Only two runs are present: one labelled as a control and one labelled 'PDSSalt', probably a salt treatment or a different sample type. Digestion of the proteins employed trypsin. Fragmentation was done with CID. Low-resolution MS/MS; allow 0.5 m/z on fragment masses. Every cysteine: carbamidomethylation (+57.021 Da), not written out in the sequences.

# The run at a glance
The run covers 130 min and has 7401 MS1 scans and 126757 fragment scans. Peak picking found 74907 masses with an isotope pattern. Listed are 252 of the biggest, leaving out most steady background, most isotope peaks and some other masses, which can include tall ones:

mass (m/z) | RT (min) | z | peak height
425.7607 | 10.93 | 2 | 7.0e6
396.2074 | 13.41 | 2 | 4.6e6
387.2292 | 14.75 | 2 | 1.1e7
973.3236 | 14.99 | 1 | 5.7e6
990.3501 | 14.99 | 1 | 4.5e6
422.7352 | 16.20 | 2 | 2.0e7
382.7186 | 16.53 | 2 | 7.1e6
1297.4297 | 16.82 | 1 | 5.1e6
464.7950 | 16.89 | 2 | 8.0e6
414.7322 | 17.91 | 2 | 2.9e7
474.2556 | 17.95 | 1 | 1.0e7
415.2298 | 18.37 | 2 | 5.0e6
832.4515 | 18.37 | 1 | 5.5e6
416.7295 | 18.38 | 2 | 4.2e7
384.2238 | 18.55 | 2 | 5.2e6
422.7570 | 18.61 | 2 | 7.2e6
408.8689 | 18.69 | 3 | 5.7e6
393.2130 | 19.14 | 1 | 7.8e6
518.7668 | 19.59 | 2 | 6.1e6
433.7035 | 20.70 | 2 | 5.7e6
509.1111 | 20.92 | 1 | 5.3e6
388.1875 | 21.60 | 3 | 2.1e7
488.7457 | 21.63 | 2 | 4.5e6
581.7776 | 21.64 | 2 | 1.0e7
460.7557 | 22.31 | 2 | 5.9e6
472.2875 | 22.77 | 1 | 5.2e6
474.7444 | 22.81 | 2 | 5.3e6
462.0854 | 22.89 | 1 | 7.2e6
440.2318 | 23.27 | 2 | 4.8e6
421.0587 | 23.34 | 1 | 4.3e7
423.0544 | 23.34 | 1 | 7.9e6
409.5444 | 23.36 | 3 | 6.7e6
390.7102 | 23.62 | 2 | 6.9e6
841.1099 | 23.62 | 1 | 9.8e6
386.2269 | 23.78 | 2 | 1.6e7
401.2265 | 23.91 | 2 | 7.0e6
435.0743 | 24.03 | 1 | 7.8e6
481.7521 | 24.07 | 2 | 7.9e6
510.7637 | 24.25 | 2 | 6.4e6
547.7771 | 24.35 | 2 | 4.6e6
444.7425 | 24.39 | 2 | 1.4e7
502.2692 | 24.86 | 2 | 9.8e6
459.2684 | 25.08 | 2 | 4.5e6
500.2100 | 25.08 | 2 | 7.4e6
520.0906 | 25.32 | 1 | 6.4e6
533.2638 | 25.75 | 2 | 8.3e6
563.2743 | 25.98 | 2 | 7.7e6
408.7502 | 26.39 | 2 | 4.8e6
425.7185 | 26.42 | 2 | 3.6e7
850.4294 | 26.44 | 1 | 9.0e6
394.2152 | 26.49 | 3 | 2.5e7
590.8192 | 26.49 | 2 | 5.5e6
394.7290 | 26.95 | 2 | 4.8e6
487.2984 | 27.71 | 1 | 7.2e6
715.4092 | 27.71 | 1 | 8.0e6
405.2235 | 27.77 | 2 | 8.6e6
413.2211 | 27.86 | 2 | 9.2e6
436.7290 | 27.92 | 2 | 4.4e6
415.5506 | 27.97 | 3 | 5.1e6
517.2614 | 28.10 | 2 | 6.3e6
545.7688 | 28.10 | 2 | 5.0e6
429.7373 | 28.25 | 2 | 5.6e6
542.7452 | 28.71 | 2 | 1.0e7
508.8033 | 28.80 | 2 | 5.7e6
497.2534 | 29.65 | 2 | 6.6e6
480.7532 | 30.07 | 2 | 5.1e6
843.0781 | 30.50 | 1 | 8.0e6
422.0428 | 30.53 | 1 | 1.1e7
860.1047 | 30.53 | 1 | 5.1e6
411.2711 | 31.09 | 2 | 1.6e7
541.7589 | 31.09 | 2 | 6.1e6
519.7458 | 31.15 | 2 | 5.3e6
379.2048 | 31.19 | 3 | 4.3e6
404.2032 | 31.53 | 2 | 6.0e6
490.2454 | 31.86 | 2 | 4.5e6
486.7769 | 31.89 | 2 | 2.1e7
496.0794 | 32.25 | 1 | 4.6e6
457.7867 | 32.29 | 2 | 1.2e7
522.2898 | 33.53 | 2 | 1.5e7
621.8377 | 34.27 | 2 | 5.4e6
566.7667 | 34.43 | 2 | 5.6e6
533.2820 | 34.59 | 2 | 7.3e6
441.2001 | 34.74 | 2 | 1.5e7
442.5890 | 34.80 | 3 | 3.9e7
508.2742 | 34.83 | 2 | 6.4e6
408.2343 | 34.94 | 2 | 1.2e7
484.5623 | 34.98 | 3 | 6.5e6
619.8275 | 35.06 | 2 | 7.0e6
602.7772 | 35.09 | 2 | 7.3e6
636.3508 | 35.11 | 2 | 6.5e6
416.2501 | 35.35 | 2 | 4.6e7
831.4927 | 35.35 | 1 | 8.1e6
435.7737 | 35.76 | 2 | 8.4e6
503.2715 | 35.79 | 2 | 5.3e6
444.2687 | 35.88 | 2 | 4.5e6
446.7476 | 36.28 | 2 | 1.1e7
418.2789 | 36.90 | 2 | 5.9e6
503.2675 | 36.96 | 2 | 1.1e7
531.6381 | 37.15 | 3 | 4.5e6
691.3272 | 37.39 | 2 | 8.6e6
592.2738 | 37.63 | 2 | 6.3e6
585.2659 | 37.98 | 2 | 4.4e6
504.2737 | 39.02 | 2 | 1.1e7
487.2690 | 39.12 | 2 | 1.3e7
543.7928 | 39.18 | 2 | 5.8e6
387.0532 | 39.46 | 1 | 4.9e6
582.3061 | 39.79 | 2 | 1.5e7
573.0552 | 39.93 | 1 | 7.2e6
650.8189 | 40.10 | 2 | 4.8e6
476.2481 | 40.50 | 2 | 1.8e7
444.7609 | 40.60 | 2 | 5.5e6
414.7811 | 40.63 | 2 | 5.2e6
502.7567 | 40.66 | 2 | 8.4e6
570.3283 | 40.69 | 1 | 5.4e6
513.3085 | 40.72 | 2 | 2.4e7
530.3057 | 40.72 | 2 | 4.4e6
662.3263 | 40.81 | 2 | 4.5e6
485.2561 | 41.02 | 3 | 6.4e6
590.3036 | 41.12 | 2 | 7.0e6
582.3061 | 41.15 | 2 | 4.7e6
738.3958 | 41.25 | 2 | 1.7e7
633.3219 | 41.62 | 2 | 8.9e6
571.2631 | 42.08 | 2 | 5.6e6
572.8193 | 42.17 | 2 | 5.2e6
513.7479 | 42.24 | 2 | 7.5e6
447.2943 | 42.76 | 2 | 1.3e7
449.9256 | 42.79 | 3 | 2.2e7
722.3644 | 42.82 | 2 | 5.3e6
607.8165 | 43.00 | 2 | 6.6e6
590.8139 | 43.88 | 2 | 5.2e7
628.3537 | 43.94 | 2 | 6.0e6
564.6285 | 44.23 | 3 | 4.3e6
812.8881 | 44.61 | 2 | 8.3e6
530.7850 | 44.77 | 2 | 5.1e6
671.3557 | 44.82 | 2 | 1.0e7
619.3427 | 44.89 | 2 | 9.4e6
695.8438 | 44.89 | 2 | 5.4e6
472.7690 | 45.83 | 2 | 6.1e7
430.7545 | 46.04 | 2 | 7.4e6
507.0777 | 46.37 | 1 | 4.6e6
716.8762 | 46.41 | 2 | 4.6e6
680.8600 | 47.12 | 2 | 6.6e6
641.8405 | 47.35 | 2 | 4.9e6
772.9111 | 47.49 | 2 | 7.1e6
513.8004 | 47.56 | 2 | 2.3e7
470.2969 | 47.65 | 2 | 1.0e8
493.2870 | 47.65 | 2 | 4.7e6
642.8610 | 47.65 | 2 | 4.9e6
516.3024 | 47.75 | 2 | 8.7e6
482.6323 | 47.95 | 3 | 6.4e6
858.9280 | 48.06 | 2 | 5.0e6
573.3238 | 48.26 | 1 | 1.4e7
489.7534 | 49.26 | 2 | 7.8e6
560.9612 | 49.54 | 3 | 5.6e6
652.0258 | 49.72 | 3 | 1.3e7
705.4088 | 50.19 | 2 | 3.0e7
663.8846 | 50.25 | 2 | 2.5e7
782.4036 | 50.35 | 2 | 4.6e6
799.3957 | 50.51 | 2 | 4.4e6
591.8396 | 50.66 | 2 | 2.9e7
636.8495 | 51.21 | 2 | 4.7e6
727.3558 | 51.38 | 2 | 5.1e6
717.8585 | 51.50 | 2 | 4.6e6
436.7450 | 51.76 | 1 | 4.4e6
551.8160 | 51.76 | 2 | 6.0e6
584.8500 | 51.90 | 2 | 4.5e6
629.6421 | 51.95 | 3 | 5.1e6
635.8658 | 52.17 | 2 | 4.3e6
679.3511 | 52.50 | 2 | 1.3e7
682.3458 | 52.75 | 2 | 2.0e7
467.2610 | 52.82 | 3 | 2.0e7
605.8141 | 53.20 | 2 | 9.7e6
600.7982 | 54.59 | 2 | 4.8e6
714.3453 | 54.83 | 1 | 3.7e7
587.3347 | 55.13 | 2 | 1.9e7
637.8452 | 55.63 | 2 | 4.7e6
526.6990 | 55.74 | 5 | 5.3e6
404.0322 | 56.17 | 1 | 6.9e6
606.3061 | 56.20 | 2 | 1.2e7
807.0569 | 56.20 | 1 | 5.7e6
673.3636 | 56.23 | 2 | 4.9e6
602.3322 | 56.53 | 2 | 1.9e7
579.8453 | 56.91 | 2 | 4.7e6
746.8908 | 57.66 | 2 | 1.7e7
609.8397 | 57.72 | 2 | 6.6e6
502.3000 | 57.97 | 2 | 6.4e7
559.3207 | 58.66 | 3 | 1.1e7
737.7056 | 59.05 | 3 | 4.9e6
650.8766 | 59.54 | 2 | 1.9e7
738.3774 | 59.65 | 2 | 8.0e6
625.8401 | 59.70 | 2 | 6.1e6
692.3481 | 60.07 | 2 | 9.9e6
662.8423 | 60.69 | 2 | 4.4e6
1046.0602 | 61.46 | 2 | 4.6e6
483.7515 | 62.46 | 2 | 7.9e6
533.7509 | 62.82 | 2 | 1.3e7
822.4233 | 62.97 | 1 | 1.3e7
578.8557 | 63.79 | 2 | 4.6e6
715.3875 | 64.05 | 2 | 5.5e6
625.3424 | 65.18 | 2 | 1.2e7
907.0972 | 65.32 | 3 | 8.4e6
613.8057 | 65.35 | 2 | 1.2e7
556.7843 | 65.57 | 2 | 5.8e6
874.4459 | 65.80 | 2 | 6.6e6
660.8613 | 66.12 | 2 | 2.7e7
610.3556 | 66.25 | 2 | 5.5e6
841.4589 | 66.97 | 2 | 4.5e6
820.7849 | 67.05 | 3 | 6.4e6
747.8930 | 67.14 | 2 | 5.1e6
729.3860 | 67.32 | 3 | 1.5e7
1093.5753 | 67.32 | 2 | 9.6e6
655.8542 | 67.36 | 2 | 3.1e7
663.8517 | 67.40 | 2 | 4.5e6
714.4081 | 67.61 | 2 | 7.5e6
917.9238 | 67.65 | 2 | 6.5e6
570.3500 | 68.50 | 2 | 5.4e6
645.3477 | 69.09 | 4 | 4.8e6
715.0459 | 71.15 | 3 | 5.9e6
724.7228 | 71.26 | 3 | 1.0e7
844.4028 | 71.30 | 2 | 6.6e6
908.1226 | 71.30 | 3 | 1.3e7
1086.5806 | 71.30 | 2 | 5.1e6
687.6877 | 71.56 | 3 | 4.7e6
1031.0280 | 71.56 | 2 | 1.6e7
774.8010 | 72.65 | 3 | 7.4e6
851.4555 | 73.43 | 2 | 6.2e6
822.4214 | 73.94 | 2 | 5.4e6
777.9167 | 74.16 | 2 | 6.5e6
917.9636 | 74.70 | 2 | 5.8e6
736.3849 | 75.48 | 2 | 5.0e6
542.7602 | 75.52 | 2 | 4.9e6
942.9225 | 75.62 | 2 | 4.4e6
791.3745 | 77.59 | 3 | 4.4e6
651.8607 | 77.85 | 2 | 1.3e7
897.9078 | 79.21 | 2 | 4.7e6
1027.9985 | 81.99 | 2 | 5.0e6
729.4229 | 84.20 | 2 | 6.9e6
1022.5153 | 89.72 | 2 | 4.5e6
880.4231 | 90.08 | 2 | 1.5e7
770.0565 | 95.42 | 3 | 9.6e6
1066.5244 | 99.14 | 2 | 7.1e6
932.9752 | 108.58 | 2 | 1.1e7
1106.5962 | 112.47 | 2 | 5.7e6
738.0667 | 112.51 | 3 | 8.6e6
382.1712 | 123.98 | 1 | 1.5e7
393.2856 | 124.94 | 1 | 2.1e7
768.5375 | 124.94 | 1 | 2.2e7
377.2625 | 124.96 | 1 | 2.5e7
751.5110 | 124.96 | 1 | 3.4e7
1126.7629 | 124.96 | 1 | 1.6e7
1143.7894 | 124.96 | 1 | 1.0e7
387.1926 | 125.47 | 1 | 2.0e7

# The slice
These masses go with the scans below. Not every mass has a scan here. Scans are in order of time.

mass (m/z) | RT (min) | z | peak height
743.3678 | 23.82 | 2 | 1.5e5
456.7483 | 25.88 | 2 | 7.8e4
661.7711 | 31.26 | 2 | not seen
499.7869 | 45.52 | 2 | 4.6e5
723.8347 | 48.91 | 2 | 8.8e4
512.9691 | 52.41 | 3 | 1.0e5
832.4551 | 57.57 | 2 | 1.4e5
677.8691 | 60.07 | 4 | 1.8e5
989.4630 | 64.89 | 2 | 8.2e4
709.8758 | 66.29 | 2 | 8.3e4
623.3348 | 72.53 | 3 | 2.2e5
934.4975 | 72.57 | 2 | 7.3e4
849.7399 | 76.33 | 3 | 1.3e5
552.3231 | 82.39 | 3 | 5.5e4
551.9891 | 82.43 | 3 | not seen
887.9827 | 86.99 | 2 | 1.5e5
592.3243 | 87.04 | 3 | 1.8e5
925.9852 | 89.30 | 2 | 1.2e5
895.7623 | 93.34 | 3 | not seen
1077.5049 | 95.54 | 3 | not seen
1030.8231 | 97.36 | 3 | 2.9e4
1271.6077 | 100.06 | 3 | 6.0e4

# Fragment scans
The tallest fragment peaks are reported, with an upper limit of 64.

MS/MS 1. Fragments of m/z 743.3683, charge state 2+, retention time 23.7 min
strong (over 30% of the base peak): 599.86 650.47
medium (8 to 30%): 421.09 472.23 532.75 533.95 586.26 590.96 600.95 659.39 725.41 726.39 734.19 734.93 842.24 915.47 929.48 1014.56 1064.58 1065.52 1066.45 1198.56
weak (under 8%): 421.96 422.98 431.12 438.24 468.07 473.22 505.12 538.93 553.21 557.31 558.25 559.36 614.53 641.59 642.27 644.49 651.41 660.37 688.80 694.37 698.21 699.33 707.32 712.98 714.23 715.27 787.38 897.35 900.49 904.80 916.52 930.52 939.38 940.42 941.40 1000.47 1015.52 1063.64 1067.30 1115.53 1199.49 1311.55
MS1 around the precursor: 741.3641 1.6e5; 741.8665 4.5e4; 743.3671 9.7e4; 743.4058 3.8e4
ID: SVTPTASQQNPAER (confident, 99%)
Peak identities:
472.23,y4
586.26,y5
714.23,y6
929.48,y8
1000.47,y9
1198.56,y11
599.86,y11 2+
650.47,y12 2+
557.31,b6
900.49,b9
1014.56,b10
1311.55,b13
590.96,y11-H2O 2+
734.19,precursor-H2O 2+
473.22,y4 isotope
558.25,b6 isotope
715.27,y6 isotope
930.52,y8 isotope
1015.52,b10 isotope
1199.49,y11 isotope

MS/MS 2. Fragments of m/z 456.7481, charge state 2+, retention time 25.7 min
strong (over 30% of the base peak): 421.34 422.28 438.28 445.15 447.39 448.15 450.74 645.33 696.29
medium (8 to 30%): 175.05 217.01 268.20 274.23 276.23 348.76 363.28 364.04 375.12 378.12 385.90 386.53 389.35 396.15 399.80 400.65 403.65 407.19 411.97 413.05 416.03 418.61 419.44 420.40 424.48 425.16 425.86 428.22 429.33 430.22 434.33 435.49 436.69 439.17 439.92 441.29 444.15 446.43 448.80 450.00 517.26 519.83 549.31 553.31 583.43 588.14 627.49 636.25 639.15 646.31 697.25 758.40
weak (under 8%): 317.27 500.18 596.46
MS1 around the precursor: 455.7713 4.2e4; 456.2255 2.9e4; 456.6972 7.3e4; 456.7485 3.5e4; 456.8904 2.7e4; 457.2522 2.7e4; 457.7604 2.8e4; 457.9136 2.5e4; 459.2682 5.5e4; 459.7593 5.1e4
ID: GPLGAAEAAR (confident, 99%)
Peak identities:
175.05,y1
317.27,y3
446.43,y4
517.26,y5
588.14,y6
645.33,y7
758.40,y8
268.20,b3
396.15,b5
596.46,b7
500.18,y5-NH3
378.12,b5-H2O
428.22,y4-H2O or y9 2+
447.39,precursor-H2O 2+
646.31,y7 isotope

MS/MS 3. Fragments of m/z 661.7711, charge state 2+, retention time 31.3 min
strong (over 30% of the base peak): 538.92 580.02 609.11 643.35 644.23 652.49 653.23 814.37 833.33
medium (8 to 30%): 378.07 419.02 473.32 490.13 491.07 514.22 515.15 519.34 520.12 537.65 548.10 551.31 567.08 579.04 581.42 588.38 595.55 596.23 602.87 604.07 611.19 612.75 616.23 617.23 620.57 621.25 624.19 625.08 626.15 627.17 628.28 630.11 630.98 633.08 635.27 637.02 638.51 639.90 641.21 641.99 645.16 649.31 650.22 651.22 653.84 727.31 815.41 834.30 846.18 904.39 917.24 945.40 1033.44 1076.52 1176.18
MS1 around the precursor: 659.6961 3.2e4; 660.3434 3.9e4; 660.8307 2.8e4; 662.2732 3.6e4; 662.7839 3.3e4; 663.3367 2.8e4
ID: DMMMSPSHMQK (confident, 99%)
Peak identities:
630.11,y5
727.31,y6
814.37,y7
945.40,y8
473.32,y8 2+
1076.52,y9
538.92,y9 2+
378.07,b3
596.23,b5
917.24,b8
652.49,precursor-H2O 2+
815.41,y7 isotope

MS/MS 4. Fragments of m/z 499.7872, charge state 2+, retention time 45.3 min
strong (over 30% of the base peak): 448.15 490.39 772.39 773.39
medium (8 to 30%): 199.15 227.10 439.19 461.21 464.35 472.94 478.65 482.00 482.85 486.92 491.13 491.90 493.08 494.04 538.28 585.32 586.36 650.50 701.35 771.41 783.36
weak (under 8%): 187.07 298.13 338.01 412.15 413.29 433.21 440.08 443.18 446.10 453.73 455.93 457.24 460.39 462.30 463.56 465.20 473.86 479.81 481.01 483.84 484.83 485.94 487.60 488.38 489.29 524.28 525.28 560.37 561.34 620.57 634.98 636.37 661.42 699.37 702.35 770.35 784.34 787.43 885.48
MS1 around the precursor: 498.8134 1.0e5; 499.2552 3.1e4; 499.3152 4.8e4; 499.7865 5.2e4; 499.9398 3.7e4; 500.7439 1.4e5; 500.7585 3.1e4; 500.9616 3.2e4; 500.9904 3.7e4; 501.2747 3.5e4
ID: LLAYVTYR (confident, 99%)
Peak identities:
439.19,y3
538.28,y4
701.35,y5
772.39,y6
885.48,y7
227.10,b2
298.13,b3
461.21,b4
560.37,b5
661.42,b6
199.15,a2
433.21,a4
490.39,precursor-H2O 2+
440.08,y3 isotope
702.35,y5 isotope
773.39,y6 isotope

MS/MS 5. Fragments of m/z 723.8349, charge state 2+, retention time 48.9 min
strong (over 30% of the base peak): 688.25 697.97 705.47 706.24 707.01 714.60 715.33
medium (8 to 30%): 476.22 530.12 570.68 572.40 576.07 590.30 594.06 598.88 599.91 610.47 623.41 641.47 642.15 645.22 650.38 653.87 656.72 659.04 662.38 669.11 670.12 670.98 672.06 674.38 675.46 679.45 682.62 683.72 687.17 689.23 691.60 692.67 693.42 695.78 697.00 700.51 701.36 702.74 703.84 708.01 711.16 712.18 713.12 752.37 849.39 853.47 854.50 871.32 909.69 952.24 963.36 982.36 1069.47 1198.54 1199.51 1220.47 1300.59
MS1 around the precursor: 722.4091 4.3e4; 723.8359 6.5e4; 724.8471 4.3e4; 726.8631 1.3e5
ID: FTESETEFSELK (confident, 99%)
Peak identities:
476.22,y4
623.41,y5
752.37,y6
853.47,y7
982.36,y8
1069.47,y9
1198.54,y10
599.91,y10 2+
650.38,y11 2+
594.06,b5
1300.59,b11
714.60,precursor-H2O 2+
854.50,y7 isotope
1199.51,y10 isotope

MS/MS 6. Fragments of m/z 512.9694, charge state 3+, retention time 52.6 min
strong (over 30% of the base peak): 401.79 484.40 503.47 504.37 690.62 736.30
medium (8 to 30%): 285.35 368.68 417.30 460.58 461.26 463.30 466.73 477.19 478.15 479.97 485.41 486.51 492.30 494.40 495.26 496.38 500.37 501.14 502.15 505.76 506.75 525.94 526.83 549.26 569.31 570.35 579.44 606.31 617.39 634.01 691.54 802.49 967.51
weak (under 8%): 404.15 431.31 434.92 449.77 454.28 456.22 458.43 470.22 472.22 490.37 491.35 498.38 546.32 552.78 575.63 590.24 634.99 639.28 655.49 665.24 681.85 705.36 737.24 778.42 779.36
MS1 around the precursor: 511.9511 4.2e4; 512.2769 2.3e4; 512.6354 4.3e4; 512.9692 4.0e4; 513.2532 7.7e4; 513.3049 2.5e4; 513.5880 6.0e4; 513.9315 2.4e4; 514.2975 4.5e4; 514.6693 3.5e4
ID: GVLSRPEEVPALLR as its M+1 isotope (confident, 99%)
Peak identities:
472.22,y4
569.31,y5
285.35,y5 2+
634.01,y11 2+
690.62,y12 2+
434.92,b8 2+
967.51,b9
484.40,b9 2+
454.28,y4-H2O
503.47,y9-H2O 2+
495.26,b5-H2O
506.75,precursor-H2O 3+

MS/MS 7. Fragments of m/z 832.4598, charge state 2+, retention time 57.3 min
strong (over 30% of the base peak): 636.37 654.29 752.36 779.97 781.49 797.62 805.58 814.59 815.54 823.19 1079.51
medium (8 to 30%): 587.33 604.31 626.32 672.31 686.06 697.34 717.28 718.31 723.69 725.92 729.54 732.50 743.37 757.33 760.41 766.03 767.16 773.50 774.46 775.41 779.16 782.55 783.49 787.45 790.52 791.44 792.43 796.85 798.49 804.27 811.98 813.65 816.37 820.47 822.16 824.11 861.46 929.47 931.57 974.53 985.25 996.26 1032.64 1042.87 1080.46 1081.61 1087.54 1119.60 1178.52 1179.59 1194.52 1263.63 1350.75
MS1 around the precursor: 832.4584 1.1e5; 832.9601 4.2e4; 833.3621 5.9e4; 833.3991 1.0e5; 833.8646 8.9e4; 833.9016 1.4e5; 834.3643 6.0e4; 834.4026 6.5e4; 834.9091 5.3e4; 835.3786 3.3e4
ID: VTISGSSTTIIADVATK (confident, 99%)
Peak identities:
717.28,y7
931.57,y9
1032.64,y10
1119.60,y11
1263.63,y13
1350.75,y14
732.50,y15 2+
587.33,y6-NH3
929.47,b10-H2O
604.31,y6 or a7
823.19,precursor-H2O 2+

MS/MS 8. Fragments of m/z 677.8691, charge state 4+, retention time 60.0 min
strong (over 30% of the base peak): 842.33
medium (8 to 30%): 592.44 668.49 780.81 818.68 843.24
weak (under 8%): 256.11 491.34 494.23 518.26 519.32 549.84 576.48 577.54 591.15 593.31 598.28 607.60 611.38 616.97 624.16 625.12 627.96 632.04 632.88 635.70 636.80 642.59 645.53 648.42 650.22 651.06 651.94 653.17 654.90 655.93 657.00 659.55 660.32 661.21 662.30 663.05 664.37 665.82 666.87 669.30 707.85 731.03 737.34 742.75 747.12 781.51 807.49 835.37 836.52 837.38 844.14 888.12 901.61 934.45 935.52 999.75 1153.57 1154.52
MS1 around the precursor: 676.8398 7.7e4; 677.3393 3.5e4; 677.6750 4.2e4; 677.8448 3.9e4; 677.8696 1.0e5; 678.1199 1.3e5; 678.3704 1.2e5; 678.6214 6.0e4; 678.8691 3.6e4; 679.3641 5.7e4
ID: AIAIMSHPIPNANDSHSIQIILPQK (confident, 99%)
Peak identities:
598.28,y5
888.12,y16 2+
592.44,y16 3+
780.81,y21 3+
818.68,y22 3+
842.33,y23 3+
934.45,b9
665.82,b13 2+
835.37,b16 2+
935.52,b9 isotope

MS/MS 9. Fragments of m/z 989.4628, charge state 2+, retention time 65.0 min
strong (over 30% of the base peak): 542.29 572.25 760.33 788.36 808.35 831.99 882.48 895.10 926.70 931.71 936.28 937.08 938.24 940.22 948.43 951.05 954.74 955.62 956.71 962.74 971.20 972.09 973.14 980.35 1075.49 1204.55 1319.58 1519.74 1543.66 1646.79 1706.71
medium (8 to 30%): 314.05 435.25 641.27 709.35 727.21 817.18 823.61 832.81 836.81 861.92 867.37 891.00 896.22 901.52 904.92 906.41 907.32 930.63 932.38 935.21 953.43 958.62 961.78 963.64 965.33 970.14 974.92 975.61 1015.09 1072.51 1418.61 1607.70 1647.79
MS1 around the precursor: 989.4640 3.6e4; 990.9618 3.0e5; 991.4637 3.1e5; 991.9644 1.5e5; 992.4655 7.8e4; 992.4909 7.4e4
ID: (pyro)-QYAITVDESSLTDHYPR (confident, 99%)
Peak identities:
435.25,y3
572.25,y4
788.36,y6
901.52,y7
1075.49,y9
1204.55,y10
1319.58,y11
1418.61,y12
1519.74,y13
760.33,y13 2+
817.18,y14 2+
1543.66,b14
1706.71,b15
542.29,b5-H2O
641.27,b6-H2O
980.35,precursor-H2O 2+

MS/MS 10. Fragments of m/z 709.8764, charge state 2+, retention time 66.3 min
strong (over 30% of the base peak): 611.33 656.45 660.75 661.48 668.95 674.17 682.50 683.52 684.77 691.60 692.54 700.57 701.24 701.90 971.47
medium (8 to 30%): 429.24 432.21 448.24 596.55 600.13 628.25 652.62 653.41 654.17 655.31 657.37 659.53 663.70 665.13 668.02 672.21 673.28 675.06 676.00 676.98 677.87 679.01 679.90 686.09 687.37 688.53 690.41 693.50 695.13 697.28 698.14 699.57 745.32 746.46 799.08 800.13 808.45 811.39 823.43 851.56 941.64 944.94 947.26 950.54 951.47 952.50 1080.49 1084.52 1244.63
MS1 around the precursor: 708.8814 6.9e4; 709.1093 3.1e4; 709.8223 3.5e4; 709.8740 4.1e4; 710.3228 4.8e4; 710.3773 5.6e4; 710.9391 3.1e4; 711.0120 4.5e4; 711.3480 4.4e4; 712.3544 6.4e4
ID: GPALEQLVYCIR (confident, 98%)
Peak identities:
448.24,y3
611.33,y4
823.43,y6
951.47,y7
1080.49,y8
808.45,b8
971.47,b9
1244.63,b11
700.57,precursor-H2O 2+
952.50,y7 isotope

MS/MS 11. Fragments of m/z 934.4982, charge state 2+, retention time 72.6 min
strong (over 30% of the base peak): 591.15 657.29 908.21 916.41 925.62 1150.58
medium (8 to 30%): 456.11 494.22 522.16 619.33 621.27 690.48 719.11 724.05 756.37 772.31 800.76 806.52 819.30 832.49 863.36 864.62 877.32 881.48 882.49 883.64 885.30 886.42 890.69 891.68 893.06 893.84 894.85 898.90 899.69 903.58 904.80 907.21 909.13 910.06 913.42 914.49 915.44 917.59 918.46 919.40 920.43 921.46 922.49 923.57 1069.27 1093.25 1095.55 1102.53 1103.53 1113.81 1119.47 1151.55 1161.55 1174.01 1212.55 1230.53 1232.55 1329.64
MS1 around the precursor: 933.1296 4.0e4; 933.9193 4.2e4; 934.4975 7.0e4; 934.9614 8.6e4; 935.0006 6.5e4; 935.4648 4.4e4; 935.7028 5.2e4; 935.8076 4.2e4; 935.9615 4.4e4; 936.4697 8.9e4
ID: QPVDVVQGIIEAYPSPR (confident, 99%)
Peak identities:
456.11,y4
619.33,y5
819.30,y7
1102.53,y10
1230.53,y11
1329.64,y12
772.31,y14 2+
1212.55,y11-H2O
522.16,b5-NH3
621.27,b6-NH3
919.40,b9-NH3
1161.55,b11-NH3
1232.55,b12-NH3
1150.58,a11
925.62,precursor-H2O 2+
920.43,b9-NH3 isotope
1103.53,y10 isotope

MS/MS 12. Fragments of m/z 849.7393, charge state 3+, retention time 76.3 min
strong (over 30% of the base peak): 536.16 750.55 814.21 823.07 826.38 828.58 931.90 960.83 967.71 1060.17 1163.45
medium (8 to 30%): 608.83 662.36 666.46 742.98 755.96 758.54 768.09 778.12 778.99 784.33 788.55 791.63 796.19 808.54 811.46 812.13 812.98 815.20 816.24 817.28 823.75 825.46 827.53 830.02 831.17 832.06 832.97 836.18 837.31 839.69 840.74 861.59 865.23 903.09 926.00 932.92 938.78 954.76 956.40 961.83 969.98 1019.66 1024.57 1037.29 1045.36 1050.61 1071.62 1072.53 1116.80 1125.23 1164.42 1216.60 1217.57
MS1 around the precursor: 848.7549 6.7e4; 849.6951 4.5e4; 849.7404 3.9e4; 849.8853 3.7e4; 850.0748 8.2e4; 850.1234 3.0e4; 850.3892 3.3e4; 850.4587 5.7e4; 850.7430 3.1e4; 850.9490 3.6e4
ID: APM(ox)IANPDFKDDPYIYAFDSLK (probable, 90%)
Peak identities:
861.59,y14 2+
967.71,y16 2+
1024.57,y17 2+
1060.17,y18 2+
1116.80,y19 2+
826.38,b8
969.98,b17 2+
662.36,y6-H2O
825.46,y7-H2O
608.83,b11 2+ or y10 2+
666.46,b12 2+ or y11 2+
956.40,y8 or b9-NH3
1216.60,y10 or b11
827.53,b8 isotope

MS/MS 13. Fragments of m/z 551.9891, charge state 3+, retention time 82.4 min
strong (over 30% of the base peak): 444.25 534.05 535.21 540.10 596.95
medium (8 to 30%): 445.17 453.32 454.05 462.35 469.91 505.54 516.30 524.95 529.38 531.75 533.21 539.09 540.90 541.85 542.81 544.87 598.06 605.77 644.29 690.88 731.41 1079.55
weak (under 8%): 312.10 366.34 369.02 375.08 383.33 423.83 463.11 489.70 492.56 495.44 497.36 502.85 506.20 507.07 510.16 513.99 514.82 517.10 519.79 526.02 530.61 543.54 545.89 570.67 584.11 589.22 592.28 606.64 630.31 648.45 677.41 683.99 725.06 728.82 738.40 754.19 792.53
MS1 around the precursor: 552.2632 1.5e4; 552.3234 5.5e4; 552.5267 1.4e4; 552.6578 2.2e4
ID: TPIGALLGSLSSLPATR (probable, 90%)
Peak identities:
444.25,y4
644.29,y6
731.41,y7
312.10,b3
462.35,b10 2+
605.77,b13 2+
648.45,b7-H2O
453.32,b10-H2O 2+
1079.55,b12-H2O
596.95,b13-H2O 2+
445.17,y4 isotope

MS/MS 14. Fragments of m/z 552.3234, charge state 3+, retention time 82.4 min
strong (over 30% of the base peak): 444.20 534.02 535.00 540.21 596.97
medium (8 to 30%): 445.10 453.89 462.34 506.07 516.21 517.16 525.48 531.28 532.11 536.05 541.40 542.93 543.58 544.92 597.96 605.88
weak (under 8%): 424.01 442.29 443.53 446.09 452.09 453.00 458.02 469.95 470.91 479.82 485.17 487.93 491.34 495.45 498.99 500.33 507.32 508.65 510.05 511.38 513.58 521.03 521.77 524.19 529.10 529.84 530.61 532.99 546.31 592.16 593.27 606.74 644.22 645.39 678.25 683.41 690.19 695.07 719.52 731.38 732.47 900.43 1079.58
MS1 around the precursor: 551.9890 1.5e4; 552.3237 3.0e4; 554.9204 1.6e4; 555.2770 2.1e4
ID: TPIGALLGSLSSLPATR as its M+1 isotope (unlikely, 30%)
Peak identities:
444.20,y4
462.34,b10 2+
506.07,b11 2+
605.88,b13 2+
596.97,b13-H2O 2+
540.21,b12-H2O 2+ or y5-NH3
445.10,y4 isotope

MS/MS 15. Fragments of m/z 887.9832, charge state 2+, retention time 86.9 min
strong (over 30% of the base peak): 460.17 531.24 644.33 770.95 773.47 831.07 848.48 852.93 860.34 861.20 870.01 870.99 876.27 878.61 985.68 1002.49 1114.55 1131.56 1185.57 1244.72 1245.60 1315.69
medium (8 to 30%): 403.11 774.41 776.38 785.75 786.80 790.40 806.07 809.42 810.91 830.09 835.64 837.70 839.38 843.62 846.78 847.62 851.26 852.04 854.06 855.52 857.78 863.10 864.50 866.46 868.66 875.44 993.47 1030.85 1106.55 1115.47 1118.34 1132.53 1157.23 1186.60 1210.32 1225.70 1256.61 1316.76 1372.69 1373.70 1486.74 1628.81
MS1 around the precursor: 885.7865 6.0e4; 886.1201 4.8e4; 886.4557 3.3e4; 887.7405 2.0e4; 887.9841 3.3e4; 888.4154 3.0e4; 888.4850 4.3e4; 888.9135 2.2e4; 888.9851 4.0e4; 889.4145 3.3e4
ID: (ac)-M(ox)SISSLLVLELAGNAAK (confident, 99%)
Peak identities:
403.11,y4
460.17,y5
531.24,y6
644.33,y7
773.47,y8
985.68,y10
790.40,b7
1002.49,b9
1131.56,b10
1244.72,b11
1315.69,b12
1372.69,b13
1486.74,b14
1628.81,b16
878.61,precursor-H2O 2+
774.41,y8 isotope
1132.53,b10 isotope
1245.60,b11 isotope
1316.76,b12 isotope
1373.70,b13 isotope

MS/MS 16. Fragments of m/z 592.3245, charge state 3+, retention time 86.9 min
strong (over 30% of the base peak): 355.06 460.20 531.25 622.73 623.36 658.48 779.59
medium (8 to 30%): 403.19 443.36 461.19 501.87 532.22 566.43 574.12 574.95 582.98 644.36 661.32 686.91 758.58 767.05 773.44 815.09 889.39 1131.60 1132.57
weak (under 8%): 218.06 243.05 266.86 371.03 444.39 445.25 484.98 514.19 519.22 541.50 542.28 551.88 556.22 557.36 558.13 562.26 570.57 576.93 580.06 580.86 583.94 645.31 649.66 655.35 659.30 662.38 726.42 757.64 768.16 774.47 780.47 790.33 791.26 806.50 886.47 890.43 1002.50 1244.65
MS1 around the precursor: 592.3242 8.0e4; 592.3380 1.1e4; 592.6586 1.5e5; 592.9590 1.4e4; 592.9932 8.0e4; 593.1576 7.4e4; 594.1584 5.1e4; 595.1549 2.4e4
Same neutral mass as scan 15, at another charge and at about the same time. The peaks in common include scan 15's b9, b10, b11, y4, y5, y6, y7 and y8.
ID: (ac)-M(ox)SISSLLVLELAGNAAK (confident, 99%)
Peak identities:
218.06,y2
403.19,y4
460.20,y5
531.25,y6
644.36,y7
773.44,y8
886.47,y9
790.33,b7
889.39,b8
445.25,b8 2+
1002.50,b9
501.87,b9 2+
1131.60,b10
566.43,b10 2+
1244.65,b11
622.73,b11 2+
658.48,b12 2+
686.91,b13 2+
779.59,b15 2+
815.09,b16 2+
514.19,y6-NH3
461.19,y5 isotope
532.22,y6 isotope
645.31,y7 isotope
774.47,y8 isotope
791.26,b7 isotope
890.43,b8 isotope
1132.57,b10 isotope

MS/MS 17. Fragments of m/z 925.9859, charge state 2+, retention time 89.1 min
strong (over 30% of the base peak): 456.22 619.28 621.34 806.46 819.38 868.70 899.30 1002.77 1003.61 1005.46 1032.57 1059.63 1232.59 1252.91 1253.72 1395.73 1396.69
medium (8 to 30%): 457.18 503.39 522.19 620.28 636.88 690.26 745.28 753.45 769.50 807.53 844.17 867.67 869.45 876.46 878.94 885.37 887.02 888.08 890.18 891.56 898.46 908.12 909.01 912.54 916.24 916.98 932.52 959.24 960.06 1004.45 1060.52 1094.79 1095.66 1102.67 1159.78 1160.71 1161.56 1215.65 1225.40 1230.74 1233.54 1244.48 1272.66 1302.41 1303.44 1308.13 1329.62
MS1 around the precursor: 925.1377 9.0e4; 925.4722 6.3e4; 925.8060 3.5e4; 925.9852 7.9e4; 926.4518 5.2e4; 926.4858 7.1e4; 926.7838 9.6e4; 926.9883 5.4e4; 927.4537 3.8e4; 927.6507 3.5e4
Compared with scan 11, the neutral mass is about 17.02 Da lighter. Shared peaks include that scan's y4, y5, y7, y10, y11 and y12.
ID: (pyro)-QPVDVVQGIIEAYPSPR (confident, 99%)
Peak identities:
456.22,y4
619.28,y5
690.26,y6
819.38,y7
932.52,y8
1102.67,y10
1230.74,y11
1329.62,y12
522.19,b5
621.34,b6
806.46,b8
1032.57,b10
1161.56,b11
1232.59,b12
1395.73,b13
1215.65,b12-NH3
916.98,precursor-H2O 2+
457.18,y4 isotope
620.28,y5 isotope
807.53,b8 isotope
1233.54,b12 isotope
1396.69,b13 isotope

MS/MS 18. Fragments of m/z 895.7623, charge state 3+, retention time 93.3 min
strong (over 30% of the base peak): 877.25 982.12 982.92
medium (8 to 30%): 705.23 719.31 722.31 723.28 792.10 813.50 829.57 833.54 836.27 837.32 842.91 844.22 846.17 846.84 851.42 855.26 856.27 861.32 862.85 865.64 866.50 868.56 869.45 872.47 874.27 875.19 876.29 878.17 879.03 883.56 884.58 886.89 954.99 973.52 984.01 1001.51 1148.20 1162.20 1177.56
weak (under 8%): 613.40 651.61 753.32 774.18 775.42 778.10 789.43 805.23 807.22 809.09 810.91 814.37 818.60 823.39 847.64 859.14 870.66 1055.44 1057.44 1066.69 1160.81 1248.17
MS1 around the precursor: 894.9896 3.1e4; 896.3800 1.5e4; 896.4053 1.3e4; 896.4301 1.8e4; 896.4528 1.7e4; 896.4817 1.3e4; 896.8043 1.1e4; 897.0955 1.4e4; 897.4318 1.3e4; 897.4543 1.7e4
ID: QADLFFPPDFQDDFPVAMQISQK as its M+1 isotope (possible, 50%)
Peak identities:
805.23,y7
1001.51,y9
982.12,y17 2+
1055.44,y18 2+
722.31,b6
1162.20,b20 2+
705.23,b6-NH3
833.54,b14-H2O 2+

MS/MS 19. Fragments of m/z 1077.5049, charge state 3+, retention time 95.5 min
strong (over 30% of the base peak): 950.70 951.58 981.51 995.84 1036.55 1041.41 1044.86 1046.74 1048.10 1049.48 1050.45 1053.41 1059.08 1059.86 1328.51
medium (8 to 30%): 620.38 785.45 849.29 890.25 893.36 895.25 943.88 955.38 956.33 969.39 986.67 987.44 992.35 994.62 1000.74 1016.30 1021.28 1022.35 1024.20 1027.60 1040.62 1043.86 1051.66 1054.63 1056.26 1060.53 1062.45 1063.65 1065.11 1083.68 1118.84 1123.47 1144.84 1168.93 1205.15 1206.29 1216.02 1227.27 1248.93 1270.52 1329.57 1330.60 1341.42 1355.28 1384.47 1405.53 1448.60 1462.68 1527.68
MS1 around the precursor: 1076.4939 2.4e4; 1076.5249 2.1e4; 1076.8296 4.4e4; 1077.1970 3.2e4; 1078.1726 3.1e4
ID: HDDKLQDGAECAFQCALLYTTIYGERR (possible, 60%)
Peak identities:
981.51,y16 2+
955.38,y24 3+
1118.84,b19 2+
1168.93,b20 2+

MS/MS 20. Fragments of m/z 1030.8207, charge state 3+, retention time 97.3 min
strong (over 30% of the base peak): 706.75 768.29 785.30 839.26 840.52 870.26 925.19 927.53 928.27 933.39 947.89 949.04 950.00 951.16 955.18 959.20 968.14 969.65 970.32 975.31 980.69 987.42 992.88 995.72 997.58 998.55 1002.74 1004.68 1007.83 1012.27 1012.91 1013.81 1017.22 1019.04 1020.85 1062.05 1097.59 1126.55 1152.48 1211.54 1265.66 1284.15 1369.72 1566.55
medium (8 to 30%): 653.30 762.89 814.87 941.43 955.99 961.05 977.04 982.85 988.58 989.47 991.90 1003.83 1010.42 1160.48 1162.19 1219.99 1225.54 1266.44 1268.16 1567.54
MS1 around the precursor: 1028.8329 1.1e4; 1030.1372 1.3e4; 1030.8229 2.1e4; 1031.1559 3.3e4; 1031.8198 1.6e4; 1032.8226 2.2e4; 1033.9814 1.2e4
ID: KIEDAIDQAIQWLDGNQLAEADEFDDK (probable, 90%)
Peak identities:
768.29,y6
839.26,y7
1152.48,y10
1566.55,y14
840.52,y15 2+
933.39,y16 2+
997.58,y17 2+
785.30,b7
1097.59,b10
1225.54,b11
762.89,b13 2+
1062.05,b19 2+
1126.55,b20 2+
1162.19,b21 2+
1219.99,b22 2+
1284.15,b23 2+
961.05,b17-H2O 2+
653.30,b6-NH3 or y5
1567.54,y14 isotope

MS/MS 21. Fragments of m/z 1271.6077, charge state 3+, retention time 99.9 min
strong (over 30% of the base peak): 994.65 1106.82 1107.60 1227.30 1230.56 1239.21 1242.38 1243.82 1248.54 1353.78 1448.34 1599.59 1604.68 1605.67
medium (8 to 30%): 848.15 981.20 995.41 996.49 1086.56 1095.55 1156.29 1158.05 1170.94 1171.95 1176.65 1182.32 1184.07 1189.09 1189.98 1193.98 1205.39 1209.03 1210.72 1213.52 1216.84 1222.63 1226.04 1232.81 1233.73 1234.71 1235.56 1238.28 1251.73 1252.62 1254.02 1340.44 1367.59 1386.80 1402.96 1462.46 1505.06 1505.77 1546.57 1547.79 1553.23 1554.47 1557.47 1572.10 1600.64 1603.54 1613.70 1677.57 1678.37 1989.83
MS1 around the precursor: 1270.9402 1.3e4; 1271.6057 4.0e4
ID: VSAEAESDNIQSELKPGIDLLGPVDELFFDMYDR (possible, 40%)
Peak identities:
1235.56,y9
1546.57,y12
1603.54,y13
1106.82,y19 2+
1170.94,y20 2+
1227.30,y21 2+
1613.70,y28 2+
1213.52,b12-H2O

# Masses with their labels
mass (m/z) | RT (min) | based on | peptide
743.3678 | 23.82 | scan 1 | SVTPTASQQNPAER
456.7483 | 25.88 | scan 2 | GPLGAAEAAR
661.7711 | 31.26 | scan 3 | DMMMSPSHMQK
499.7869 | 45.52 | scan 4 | LLAYVTYR
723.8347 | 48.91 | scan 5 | FTESETEFSELK
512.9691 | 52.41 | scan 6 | GVLSRPEEVPALLR as its M+1 isotope
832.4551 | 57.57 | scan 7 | VTISGSSTTIIADVATK
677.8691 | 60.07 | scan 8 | AIAIMSHPIPNANDSHSIQIILPQK
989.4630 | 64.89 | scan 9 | (pyro)-QYAITVDESSLTDHYPR
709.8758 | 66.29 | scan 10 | GPALEQLVYCIR
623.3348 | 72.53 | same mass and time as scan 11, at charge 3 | QPVDVVQGIIEAYPSPR
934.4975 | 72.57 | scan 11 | QPVDVVQGIIEAYPSPR
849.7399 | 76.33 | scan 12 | APM(ox)IANPDFKDDPYIYAFDSLK
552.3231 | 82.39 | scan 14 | TPIGALLGSLSSLPATR as its M+1 isotope (only a guess)
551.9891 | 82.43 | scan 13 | TPIGALLGSLSSLPATR
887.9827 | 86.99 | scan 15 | (ac)-M(ox)SISSLLVLELAGNAAK
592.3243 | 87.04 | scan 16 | (ac)-M(ox)SISSLLVLELAGNAAK
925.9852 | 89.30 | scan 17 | (pyro)-QPVDVVQGIIEAYPSPR
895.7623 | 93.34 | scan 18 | QADLFFPPDFQDDFPVAMQISQK as its M+1 isotope (uncertain)
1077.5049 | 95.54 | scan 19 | HDDKLQDGAECAFQCALLYTTIYGERR (uncertain)
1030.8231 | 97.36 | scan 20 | KIEDAIDQAIQWLDGNQLAEADEFDDK
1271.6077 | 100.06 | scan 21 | VSAEAESDNIQSELKPGIDLLGPVDELFFDMYDR (only a guess)